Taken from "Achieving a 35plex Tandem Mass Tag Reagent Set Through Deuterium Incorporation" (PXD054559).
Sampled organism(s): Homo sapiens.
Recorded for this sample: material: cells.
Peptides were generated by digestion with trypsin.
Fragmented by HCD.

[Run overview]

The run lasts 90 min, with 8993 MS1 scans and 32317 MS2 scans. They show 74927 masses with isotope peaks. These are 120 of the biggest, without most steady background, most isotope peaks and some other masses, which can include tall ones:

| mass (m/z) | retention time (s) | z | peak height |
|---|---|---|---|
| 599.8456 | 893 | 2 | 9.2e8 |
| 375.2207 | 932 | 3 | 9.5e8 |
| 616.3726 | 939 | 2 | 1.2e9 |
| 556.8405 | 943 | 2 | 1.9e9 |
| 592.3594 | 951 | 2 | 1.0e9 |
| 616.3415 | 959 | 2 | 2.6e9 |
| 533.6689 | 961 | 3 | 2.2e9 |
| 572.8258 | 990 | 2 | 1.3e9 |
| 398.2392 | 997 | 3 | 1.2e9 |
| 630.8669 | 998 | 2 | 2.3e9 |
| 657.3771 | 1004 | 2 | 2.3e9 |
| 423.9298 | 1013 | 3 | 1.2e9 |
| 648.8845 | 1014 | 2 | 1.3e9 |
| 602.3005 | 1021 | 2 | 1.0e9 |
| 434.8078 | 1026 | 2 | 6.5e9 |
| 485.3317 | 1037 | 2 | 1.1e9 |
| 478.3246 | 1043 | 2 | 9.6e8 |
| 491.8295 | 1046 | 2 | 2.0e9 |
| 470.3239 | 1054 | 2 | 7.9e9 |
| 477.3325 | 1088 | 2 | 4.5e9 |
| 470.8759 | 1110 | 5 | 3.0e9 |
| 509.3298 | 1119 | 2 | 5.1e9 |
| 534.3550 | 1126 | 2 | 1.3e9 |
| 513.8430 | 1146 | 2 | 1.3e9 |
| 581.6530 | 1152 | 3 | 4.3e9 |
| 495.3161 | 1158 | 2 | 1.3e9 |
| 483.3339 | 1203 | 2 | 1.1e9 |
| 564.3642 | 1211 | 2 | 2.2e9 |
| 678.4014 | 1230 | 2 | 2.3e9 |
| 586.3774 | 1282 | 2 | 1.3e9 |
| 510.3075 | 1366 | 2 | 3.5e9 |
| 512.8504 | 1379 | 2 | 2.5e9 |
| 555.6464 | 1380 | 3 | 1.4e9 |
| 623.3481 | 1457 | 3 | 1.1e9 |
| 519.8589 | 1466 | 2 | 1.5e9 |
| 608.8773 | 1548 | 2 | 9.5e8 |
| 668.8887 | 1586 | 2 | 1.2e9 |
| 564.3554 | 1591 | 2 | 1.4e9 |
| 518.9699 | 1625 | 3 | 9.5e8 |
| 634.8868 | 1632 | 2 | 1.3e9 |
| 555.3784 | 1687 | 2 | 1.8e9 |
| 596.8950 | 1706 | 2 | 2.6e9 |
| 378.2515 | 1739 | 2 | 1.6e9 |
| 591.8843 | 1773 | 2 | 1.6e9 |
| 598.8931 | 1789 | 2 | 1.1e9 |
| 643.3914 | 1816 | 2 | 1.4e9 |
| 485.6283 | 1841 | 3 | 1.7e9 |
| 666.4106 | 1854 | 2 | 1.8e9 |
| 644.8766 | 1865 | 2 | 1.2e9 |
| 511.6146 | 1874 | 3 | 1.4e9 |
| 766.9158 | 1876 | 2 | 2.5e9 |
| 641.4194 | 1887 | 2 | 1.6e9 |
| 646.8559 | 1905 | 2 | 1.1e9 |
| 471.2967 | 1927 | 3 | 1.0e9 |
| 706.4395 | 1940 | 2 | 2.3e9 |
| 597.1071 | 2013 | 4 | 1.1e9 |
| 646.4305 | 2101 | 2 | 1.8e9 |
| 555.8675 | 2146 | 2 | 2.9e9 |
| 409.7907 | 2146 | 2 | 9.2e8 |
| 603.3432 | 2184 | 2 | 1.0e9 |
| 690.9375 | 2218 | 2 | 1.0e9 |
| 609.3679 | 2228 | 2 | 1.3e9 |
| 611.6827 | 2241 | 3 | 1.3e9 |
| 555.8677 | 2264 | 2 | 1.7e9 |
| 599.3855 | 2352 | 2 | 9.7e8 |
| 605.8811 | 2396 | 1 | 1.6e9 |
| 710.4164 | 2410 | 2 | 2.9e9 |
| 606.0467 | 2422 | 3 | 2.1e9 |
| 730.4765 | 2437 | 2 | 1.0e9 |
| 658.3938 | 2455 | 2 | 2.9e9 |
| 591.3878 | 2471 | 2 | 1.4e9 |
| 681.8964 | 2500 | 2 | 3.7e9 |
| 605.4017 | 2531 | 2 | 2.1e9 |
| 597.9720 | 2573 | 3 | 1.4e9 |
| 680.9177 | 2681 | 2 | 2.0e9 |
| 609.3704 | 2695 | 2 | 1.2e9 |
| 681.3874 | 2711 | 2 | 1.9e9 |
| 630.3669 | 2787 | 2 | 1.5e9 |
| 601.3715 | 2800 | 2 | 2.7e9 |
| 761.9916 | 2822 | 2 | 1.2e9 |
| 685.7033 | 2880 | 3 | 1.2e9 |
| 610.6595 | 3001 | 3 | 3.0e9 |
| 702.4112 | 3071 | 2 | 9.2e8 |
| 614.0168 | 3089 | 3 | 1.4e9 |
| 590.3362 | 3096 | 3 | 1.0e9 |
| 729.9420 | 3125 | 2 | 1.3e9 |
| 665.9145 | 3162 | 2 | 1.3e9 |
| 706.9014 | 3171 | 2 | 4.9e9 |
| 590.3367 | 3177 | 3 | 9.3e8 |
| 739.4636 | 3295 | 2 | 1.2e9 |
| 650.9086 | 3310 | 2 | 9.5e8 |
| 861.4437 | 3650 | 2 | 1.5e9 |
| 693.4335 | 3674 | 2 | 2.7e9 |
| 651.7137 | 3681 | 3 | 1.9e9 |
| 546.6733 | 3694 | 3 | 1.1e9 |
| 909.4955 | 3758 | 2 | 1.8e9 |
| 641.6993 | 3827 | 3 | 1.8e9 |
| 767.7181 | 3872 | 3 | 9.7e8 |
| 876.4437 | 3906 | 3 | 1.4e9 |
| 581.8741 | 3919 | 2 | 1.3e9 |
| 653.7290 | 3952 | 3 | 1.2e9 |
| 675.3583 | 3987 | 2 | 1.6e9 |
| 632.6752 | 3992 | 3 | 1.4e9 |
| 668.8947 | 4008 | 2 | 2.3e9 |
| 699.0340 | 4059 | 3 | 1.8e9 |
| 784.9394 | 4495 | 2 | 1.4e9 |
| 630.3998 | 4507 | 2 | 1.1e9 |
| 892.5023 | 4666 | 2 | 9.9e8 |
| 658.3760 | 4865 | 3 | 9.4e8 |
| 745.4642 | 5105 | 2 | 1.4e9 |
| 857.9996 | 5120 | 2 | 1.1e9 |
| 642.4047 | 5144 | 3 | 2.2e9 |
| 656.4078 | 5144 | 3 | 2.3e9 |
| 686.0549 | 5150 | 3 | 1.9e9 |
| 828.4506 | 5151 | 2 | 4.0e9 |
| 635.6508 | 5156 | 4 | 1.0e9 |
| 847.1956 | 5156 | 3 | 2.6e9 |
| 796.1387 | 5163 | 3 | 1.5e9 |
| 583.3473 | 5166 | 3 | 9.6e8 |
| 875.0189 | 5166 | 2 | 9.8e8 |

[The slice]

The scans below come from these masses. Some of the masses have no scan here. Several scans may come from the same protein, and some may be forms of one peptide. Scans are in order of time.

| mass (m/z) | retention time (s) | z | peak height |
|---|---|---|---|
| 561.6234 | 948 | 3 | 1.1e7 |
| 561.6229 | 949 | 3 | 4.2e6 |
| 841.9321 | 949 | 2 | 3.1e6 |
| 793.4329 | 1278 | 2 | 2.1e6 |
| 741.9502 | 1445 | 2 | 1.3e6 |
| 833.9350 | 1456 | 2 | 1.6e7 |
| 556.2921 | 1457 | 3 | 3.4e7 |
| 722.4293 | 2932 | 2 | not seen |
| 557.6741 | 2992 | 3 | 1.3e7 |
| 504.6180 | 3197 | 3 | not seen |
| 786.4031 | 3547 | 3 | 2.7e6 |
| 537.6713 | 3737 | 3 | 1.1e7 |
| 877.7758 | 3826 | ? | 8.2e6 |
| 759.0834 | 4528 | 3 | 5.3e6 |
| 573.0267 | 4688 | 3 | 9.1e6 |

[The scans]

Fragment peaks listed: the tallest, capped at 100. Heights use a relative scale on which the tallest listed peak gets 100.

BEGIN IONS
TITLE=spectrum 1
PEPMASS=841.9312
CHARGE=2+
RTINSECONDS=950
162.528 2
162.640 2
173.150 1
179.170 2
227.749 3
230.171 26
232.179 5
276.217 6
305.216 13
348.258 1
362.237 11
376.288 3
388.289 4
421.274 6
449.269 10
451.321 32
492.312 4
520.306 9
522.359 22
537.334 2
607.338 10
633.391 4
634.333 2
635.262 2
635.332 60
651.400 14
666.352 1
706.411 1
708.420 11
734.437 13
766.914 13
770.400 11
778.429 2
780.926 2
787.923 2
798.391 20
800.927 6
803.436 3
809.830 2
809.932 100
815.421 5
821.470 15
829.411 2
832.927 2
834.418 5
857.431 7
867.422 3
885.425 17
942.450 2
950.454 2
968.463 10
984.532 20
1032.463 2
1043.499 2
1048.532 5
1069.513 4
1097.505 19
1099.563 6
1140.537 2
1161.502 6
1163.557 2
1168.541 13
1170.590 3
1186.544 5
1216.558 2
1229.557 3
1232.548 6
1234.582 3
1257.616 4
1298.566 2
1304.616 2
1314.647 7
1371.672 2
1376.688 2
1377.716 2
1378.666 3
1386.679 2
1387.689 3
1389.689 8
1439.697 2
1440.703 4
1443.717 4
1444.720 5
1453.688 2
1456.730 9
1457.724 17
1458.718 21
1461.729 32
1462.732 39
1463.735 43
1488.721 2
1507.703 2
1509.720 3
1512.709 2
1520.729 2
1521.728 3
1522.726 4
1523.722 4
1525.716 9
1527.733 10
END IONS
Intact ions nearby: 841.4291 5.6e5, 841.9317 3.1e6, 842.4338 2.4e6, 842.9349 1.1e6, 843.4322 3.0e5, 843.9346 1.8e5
Peptide candidates:
1. (+304.21)-GSADYSM(+15.99)EAK(+304.21) 99%
Protein: Transducin-like enhancer protein 3 (TLE3, Q04726)
Assignments: 305.216 intact tag, 362.237 b1, 421.274 a2, 449.269 b2, 451.321 y1, 492.312 a3, 520.306 b3, 522.359 y2, 607.338 a4, 633.391 y3-H2O, 635.332 b4, 651.400 y3, 734.437 y4-CH4SO, 770.400 a5, 798.391 b5, 809.932 parent-CH4SO²⁺, 821.470 y5-CH4SO, 832.927 parent-H2O²⁺, 857.431 a6, 867.422 b6-H2O, 885.425 b6, 968.463 b7-CH4SO, 984.532 y6-CH4SO, 1032.463 b7, 1048.532 y6, 1097.505 b8-CH4SO, 1099.563 y7-CH4SO, 1161.502 b8, 1163.557 y7, 1168.541 b9-CH4SO, 1170.590 y8-CH4SO, 1232.548 b9, 1234.582 y8, 1304.616 y9-NH3

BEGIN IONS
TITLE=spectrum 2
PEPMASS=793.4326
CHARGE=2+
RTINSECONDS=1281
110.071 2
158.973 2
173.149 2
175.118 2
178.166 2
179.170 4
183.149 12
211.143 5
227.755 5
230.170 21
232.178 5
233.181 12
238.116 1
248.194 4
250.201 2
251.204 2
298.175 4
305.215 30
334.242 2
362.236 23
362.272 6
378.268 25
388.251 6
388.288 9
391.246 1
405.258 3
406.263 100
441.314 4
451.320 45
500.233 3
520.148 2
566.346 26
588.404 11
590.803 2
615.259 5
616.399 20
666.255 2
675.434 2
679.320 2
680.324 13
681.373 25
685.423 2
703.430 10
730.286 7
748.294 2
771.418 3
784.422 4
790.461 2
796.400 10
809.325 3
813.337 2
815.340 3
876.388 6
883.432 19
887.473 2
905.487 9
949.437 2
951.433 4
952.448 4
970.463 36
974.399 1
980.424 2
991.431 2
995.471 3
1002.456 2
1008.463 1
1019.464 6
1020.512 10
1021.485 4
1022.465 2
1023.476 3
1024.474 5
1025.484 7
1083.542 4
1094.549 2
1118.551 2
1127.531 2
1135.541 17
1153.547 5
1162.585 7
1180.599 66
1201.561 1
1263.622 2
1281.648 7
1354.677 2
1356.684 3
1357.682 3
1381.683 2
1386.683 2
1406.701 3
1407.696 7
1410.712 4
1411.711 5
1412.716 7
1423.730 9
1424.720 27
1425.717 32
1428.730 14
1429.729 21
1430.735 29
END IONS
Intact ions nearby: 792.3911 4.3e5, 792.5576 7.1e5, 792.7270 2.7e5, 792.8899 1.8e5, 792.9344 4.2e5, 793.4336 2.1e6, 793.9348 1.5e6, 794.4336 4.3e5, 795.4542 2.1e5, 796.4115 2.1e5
Peptide candidates:
1. (+304.21)-TPISSDDDK(+304.21) 99%
Protein: NADH-cytochrome b5 reductase 3 (CYB5R3, P00387)
Assignments: 183.149 int(PI-CO), 211.143 int(PI), 298.175 int(PIS), 305.215 intact tag, 378.268 a1, 406.263 b1, 451.320 y1, 500.233 int(PISSD), 566.346 y2, 588.404 a3, 590.803 y8²⁺, 615.259 int(PISSDD), 616.399 b3, 675.434 a4, 681.373 y3, 685.423 b4-H2O, 703.430 b4, 784.422 parent-H2O²⁺, 790.461 b5, 796.400 y4, 883.432 y5, 887.473 b6-H2O, 905.487 b6, 952.448 y6-H2O, 970.463 y6, 1020.512 b7, 1083.542 y7, 1135.541 b8, 1162.585 y8-H2O, 1180.599 y8

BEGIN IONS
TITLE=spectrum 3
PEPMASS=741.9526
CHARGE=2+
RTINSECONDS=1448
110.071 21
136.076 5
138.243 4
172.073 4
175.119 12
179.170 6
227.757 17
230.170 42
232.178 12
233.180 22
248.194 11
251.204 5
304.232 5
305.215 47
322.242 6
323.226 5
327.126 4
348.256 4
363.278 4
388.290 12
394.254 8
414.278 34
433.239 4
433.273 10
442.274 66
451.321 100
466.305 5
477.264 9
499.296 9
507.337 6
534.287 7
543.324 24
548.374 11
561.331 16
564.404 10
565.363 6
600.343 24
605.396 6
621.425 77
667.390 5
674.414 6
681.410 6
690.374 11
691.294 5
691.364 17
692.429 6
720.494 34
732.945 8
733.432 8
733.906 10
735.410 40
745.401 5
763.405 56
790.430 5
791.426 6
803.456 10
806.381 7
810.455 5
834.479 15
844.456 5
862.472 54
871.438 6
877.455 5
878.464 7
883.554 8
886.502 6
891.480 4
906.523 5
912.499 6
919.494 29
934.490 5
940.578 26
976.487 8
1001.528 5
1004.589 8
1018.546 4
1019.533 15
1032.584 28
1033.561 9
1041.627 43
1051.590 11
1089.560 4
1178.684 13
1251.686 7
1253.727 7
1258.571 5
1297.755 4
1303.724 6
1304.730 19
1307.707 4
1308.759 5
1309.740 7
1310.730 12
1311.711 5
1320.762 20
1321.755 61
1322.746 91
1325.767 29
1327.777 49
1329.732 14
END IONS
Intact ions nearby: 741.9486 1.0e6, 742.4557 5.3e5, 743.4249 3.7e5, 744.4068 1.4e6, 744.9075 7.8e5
Peptide candidates:
1. (+304.21)-HTGYVGLK(+304.21) 99%
Protein: Ubiquitin carboxyl-terminal hydrolase 7 (USP7, Q93009)
Assignments: 110.071 immonium H, 136.076 immonium Y, 305.215 intact tag, 414.278 a1, 442.274 b1, 451.321 y1, 543.324 b2, 564.404 y2, 600.343 b3, 621.425 y3, 720.494 y4, 732.945 parent-H2O²⁺, 733.432 parent-NH3²⁺, 735.410 a4, 745.401 b4-H2O, 763.405 b4, 834.479 a5, 844.456 b5-H2O, 862.472 b5, 883.554 y5, 919.494 b6, 940.578 y6, 1004.589 a7, 1032.584 b7, 1041.627 y7

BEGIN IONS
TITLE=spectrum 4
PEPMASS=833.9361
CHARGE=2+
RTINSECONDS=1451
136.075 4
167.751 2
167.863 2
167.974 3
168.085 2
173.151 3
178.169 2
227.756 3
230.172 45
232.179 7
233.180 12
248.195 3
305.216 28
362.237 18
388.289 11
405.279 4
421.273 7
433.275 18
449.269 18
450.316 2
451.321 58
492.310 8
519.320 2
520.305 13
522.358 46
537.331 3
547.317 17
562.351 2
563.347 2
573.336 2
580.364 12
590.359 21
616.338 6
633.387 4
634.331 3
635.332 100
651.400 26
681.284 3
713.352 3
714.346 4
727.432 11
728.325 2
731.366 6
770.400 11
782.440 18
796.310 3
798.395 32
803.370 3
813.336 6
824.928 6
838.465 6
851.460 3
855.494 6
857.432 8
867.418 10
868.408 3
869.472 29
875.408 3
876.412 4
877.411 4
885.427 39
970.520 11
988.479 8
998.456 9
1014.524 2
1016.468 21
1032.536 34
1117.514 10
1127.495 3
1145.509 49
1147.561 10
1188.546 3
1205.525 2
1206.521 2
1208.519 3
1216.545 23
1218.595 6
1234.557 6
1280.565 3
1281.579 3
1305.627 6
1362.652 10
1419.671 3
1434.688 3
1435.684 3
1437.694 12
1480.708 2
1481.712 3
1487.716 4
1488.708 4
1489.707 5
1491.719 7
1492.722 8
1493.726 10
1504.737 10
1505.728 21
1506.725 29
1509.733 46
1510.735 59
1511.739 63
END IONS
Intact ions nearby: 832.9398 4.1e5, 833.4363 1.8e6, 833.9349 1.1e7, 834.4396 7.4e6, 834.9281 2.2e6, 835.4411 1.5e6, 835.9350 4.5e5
Relative to scan 1, the neutral mass is about 15.99 Da lighter. The peaks in common include scan 1's b2, b3, b4, b5, b6, y1, y2 and y3. Shifted by that mass: that scan's b7 to 1016.468, b8 to 1145.509, b9 to 1216.545, y6 to 1032.536, y7 to 1147.561.
Peptide candidates:
1. (+304.21)-GSADYSMEAK(+304.21) 99%
Protein: Transducin-like enhancer protein 3 (TLE3, Q04726)
Assignments: 136.075 immonium Y, 305.216 intact tag, 362.237 b1, 421.273 a2, 449.269 b2, 451.321 y1, 492.310 a3, 520.305 b3, 522.358 y2, 633.387 y3-H2O, 635.332 b4, 651.400 y3, 770.400 a5, 782.440 y4, 798.395 b5, 824.928 parent-H2O²⁺, 851.460 y5-H2O, 857.432 a6, 867.418 b6-H2O, 869.472 y5, 885.427 b6, 988.479 a7, 998.456 b7-H2O, 1014.524 y6-H2O, 1016.468 b7, 1032.536 y6, 1117.514 a8, 1127.495 b8-H2O, 1145.509 b8, 1147.561 y7, 1188.546 a9, 1216.545 b9, 1218.595 y8, 1305.627 y9

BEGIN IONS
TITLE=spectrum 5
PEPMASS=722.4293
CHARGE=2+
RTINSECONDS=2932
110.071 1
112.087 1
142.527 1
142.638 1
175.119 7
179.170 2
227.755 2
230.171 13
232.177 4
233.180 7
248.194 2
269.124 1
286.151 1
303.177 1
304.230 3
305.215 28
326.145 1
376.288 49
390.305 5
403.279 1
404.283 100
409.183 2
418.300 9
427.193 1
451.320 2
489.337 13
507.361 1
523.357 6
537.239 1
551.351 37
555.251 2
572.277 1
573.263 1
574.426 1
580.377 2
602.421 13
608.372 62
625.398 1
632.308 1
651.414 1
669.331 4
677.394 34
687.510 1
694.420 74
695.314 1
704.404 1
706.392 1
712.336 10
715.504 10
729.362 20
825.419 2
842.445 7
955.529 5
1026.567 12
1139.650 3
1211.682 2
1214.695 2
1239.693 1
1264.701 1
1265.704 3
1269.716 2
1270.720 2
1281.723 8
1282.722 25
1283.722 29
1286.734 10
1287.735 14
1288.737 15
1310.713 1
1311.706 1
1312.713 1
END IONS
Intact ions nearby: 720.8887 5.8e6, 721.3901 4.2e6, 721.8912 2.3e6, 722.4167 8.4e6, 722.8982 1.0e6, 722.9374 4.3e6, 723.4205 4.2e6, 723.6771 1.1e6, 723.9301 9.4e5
Peptide candidates:
1. (+304.21)-LAIIPGGGGTQR 90%
Protein: Methylglutaconyl-CoA hydratase, mitochondrial (AUH, Q13825)
Assignments: 112.087 immonium R-NH3, 175.119 y1, 286.151 y2-NH3, 303.177 y2, 305.215 intact tag, 390.305 a1, 418.300 b1, 489.337 b2, 574.426 a3, 602.421 b3, 632.308 y7, 687.510 a4, 712.336 y8-NH3, 715.504 b4, 729.362 y8, 825.419 y9-NH3, 842.445 y9, 955.529 y10, 1026.567 y11

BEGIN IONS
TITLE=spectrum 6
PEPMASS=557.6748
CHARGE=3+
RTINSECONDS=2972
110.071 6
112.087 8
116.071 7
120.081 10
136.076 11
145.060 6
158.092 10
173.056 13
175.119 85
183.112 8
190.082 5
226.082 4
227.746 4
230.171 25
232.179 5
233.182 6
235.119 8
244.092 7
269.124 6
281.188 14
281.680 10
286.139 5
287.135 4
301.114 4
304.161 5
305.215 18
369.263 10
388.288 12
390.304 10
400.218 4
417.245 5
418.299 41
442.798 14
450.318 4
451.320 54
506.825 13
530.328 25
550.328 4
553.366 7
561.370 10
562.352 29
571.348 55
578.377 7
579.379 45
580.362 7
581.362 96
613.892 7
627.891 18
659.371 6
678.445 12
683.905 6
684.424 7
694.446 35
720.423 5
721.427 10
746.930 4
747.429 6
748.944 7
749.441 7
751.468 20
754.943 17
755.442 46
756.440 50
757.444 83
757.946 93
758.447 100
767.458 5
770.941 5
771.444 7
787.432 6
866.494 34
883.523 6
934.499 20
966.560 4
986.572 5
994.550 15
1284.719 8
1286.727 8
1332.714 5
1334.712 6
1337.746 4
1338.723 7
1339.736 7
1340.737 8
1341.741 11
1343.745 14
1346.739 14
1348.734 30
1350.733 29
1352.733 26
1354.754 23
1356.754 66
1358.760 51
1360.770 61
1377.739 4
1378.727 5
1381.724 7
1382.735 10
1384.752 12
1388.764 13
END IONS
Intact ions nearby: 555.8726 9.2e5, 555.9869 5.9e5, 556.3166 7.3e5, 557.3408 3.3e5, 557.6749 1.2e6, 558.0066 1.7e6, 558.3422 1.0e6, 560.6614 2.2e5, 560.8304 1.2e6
Peptide candidates:
1. (+304.21)-K(+304.21)FQEILER 99%
Protein: T-complex protein 11-like protein 1 (TCP11L1, Q9NUJ3)
Assignments: 112.087 immonium R-NH3, 120.081 immonium F, 158.092 y1-NH3, 175.119 y1, 287.135 y2-NH3, 304.161 y2, 305.215 intact tag, 369.263 b1²⁺, 400.218 y3-NH3, 417.245 y3, 442.798 b2²⁺, 506.825 b3²⁺, 530.328 y4, 571.348 b4²⁺, 627.891 b5²⁺, 659.371 y5, 684.424 b6²⁺, 748.944 b7²⁺, 749.441 b7²⁺+i, 787.432 y6, 934.499 y7

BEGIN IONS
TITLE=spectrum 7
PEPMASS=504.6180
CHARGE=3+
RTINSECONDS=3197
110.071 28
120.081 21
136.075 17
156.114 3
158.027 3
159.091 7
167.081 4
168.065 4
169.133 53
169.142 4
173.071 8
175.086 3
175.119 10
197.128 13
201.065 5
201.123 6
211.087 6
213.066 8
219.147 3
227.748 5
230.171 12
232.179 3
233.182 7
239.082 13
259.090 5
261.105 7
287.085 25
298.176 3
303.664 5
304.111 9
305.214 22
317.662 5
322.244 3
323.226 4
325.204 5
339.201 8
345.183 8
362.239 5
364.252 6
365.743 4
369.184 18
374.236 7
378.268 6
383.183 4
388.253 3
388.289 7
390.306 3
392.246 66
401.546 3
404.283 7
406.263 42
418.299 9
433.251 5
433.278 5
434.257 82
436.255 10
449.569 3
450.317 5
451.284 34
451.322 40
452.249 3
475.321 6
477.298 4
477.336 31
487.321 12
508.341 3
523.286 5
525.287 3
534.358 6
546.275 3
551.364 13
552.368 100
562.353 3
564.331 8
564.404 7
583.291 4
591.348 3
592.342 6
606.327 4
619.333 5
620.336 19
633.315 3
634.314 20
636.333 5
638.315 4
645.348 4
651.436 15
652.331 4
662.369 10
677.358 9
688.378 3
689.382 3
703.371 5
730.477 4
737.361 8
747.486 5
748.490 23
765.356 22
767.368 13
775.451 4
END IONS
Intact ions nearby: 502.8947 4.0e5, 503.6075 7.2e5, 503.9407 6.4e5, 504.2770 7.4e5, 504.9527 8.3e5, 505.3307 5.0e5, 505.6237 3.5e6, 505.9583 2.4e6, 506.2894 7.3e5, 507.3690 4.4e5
Peptide candidates: no peptide assigned

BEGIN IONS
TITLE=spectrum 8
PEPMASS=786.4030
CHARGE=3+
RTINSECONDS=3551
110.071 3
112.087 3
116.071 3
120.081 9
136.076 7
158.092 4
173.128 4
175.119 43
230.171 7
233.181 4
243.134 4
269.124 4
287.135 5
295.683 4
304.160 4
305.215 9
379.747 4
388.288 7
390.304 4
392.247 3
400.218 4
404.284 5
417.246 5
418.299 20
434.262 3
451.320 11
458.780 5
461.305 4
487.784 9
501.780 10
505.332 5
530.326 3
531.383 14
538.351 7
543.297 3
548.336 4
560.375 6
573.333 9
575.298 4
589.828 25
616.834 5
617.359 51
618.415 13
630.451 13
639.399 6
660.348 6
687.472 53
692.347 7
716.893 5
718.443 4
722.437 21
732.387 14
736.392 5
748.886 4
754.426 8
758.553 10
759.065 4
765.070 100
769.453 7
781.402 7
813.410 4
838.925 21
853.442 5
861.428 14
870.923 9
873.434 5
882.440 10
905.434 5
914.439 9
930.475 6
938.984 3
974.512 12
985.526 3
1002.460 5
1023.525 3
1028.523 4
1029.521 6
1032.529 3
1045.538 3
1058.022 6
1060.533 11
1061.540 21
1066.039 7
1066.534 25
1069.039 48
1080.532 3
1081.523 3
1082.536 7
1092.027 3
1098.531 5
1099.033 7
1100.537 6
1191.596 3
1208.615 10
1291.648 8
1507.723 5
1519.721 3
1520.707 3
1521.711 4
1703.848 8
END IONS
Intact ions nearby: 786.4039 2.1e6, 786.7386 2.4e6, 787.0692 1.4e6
Peptide candidates:
1. (+304.21)-ERPVSEM(+15.99)FSLEDSIIER 99%
Protein: Tyrosine-protein phosphatase non-receptor type 14 (PTPN14, Q15678)
Assignments: 112.087 immonium R-NH3, 120.081 immonium F, 158.092 y1-NH3, 175.119 y1, 287.135 y2-NH3, 295.683 b2²⁺, 304.160 y2, 305.215 intact tag, 400.218 y3-NH3, 417.246 y3, 434.262 b1, 501.780 b6²⁺, 530.326 y4, 573.333 b2-NH3, 575.298 b7²⁺, 617.359 y5, 692.347 b9²⁺, 732.387 y6, 748.886 b10²⁺, 765.070 parent-CH4SO³⁺, 769.453 b4-NH3, 813.410 b11²⁺, 861.428 y7, 870.923 b12²⁺, 905.434 b13-H2O²⁺, 914.439 b13²⁺, 974.512 y8, 985.526 b6-NH3, 1061.540 y9, 1191.596 y10-NH3, 1208.615 y10, 1291.648 y11-CH4SO, 1507.723 y13-CH4SO, 1703.848 y15-CH4SO

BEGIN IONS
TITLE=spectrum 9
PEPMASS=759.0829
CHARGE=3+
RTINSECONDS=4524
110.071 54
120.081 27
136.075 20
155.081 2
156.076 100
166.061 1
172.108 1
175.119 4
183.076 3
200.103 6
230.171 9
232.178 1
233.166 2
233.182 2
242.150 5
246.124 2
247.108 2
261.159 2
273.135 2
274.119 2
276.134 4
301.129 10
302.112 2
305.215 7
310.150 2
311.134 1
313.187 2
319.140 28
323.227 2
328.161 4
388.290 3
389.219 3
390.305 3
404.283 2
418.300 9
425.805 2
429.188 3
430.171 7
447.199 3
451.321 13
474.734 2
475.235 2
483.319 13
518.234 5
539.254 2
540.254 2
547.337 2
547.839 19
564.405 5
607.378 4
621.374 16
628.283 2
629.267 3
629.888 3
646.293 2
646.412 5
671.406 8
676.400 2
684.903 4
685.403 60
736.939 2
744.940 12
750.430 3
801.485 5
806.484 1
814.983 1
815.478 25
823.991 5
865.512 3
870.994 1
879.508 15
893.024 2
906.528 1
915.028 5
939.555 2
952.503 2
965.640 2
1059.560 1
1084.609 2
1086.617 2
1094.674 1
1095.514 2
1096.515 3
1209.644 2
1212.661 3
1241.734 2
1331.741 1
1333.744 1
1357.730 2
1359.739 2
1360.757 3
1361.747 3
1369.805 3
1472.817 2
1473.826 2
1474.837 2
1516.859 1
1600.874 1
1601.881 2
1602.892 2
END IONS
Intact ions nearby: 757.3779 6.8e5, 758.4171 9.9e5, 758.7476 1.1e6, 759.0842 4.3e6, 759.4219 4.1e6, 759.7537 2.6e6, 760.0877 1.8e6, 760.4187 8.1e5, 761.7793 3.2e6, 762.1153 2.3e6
Peptide candidates:
1. (+304.21)-IK(+304.21)DEFQFLQAQYH 99%
Protein: Transducin-like enhancer protein 3 (TLE3, Q04726)
Assignments: 110.071 immonium H, 120.081 immonium F, 136.075 immonium Y, 156.076 y1, 172.108 int(QA-CO), 200.103 int(QA), 233.166 int(FL-CO), 242.150 int(LQ), 261.159 int(FL), 276.134 int(FQ), 301.129 y2-H2O, 305.215 intact tag, 313.187 int(LQA), 319.140 y2, 328.161 int(QAQ), 389.219 int(QFL), 390.305 a1, 418.300 b1, 425.805 b2²⁺, 429.188 y3-H2O, 430.171 y3-NH3, 447.199 y3, 483.319 b3²⁺, 518.234 y4, 547.839 b4²⁺, 621.374 b5²⁺, 629.267 y5-NH3, 646.293 y5, 676.400 b6-H2O²⁺, 685.403 b6²⁺, 750.430 b7-NH3²⁺, 815.478 b8²⁺, 870.994 b9-NH3²⁺, 879.508 b9²⁺, 915.028 b10²⁺, 965.640 b3, 1094.674 b4, 1241.734 b5, 1369.805 b6, 1516.859 b7

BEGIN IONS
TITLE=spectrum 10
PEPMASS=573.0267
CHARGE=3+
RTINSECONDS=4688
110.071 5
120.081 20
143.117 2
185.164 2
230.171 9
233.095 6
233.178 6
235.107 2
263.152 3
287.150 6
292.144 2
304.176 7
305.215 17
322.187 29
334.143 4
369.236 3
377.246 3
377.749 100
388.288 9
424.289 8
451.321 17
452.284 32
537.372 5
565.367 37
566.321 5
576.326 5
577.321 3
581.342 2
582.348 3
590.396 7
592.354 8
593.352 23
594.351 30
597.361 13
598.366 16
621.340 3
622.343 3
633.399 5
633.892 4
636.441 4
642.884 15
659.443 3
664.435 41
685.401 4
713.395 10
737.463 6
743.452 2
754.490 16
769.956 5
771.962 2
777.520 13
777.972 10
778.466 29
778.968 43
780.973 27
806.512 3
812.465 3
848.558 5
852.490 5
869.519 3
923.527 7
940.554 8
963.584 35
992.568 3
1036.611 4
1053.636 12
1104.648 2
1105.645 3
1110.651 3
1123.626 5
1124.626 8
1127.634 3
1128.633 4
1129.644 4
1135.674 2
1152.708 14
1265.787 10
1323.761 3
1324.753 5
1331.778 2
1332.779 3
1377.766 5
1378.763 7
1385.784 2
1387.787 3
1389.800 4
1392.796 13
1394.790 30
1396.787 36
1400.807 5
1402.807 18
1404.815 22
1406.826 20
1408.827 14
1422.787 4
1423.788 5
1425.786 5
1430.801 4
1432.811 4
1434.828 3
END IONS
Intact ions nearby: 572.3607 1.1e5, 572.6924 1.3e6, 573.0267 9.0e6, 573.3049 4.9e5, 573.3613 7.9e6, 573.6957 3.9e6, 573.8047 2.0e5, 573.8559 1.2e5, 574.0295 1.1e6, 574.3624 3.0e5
Peptide candidates:
1. (+304.21)-FIVIADFRK(+304.21) 99%
Protein: Ribose-5-phosphate isomerase (RPIA, P49247)
Assignments: 120.081 immonium F, 304.176 int(FR), 305.215 intact tag, 334.143 int(ADF), 369.236 y3-NH3²⁺, 377.749 y3²⁺, 424.289 a1, 451.321 y1, 452.284 b1, 537.372 a2, 565.367 b2, 590.396 y2-NH3, 633.399 y8²⁺, 636.441 a3, 664.435 b3, 737.463 y3-NH3, 754.490 y3, 777.520 b4, 848.558 b5, 852.490 y4-NH3, 869.519 y4, 923.527 y5-NH3, 940.554 y5, 963.584 b6, 1036.611 y6-NH3, 1053.636 y6, 1110.651 b7, 1135.674 y7-NH3, 1152.708 y7, 1265.787 y8

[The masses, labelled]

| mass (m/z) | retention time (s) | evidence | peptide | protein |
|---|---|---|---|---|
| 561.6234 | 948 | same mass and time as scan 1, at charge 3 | (+304.21)-GSADYSM(+15.99)EAK(+304.21) | TLE3 |
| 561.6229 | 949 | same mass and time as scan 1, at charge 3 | (+304.21)-GSADYSM(+15.99)EAK(+304.21) | TLE3 |
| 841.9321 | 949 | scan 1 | (+304.21)-GSADYSM(+15.99)EAK(+304.21) | TLE3 |
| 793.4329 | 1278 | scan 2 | (+304.21)-TPISSDDDK(+304.21) | CYB5R3 |
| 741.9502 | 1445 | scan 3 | (+304.21)-HTGYVGLK(+304.21) | USP7 |
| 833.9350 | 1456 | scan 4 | (+304.21)-GSADYSMEAK(+304.21) | TLE3 |
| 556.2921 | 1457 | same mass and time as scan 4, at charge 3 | (+304.21)-GSADYSMEAK(+304.21) | TLE3 |
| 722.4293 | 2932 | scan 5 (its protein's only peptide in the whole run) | (+304.21)-LAIIPGGGGTQR | AUH (rests on one peptide) |
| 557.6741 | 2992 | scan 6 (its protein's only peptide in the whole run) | (+304.21)-K(+304.21)FQEILER | TCP11L1 (rests on one peptide) |
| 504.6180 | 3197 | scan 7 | unknown | - |
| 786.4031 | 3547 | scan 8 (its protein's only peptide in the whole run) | (+304.21)-ERPVSEM(+15.99)FSLEDSIIER | PTPN14 (rests on one peptide) |
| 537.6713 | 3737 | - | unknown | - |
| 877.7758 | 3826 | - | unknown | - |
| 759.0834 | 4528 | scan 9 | (+304.21)-IK(+304.21)DEFQFLQAQYH | TLE3 |
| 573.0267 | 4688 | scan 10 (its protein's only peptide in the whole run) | (+304.21)-FIVIADFRK(+304.21) | RPIA (rests on one peptide) |

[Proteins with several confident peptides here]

- Scans 1, 4 and 9: 2 peptides of Transducin-like enhancer protein 3 (TLE3, Q04726). These scans cover residues 29-41 and 216-225 of its 772 residues.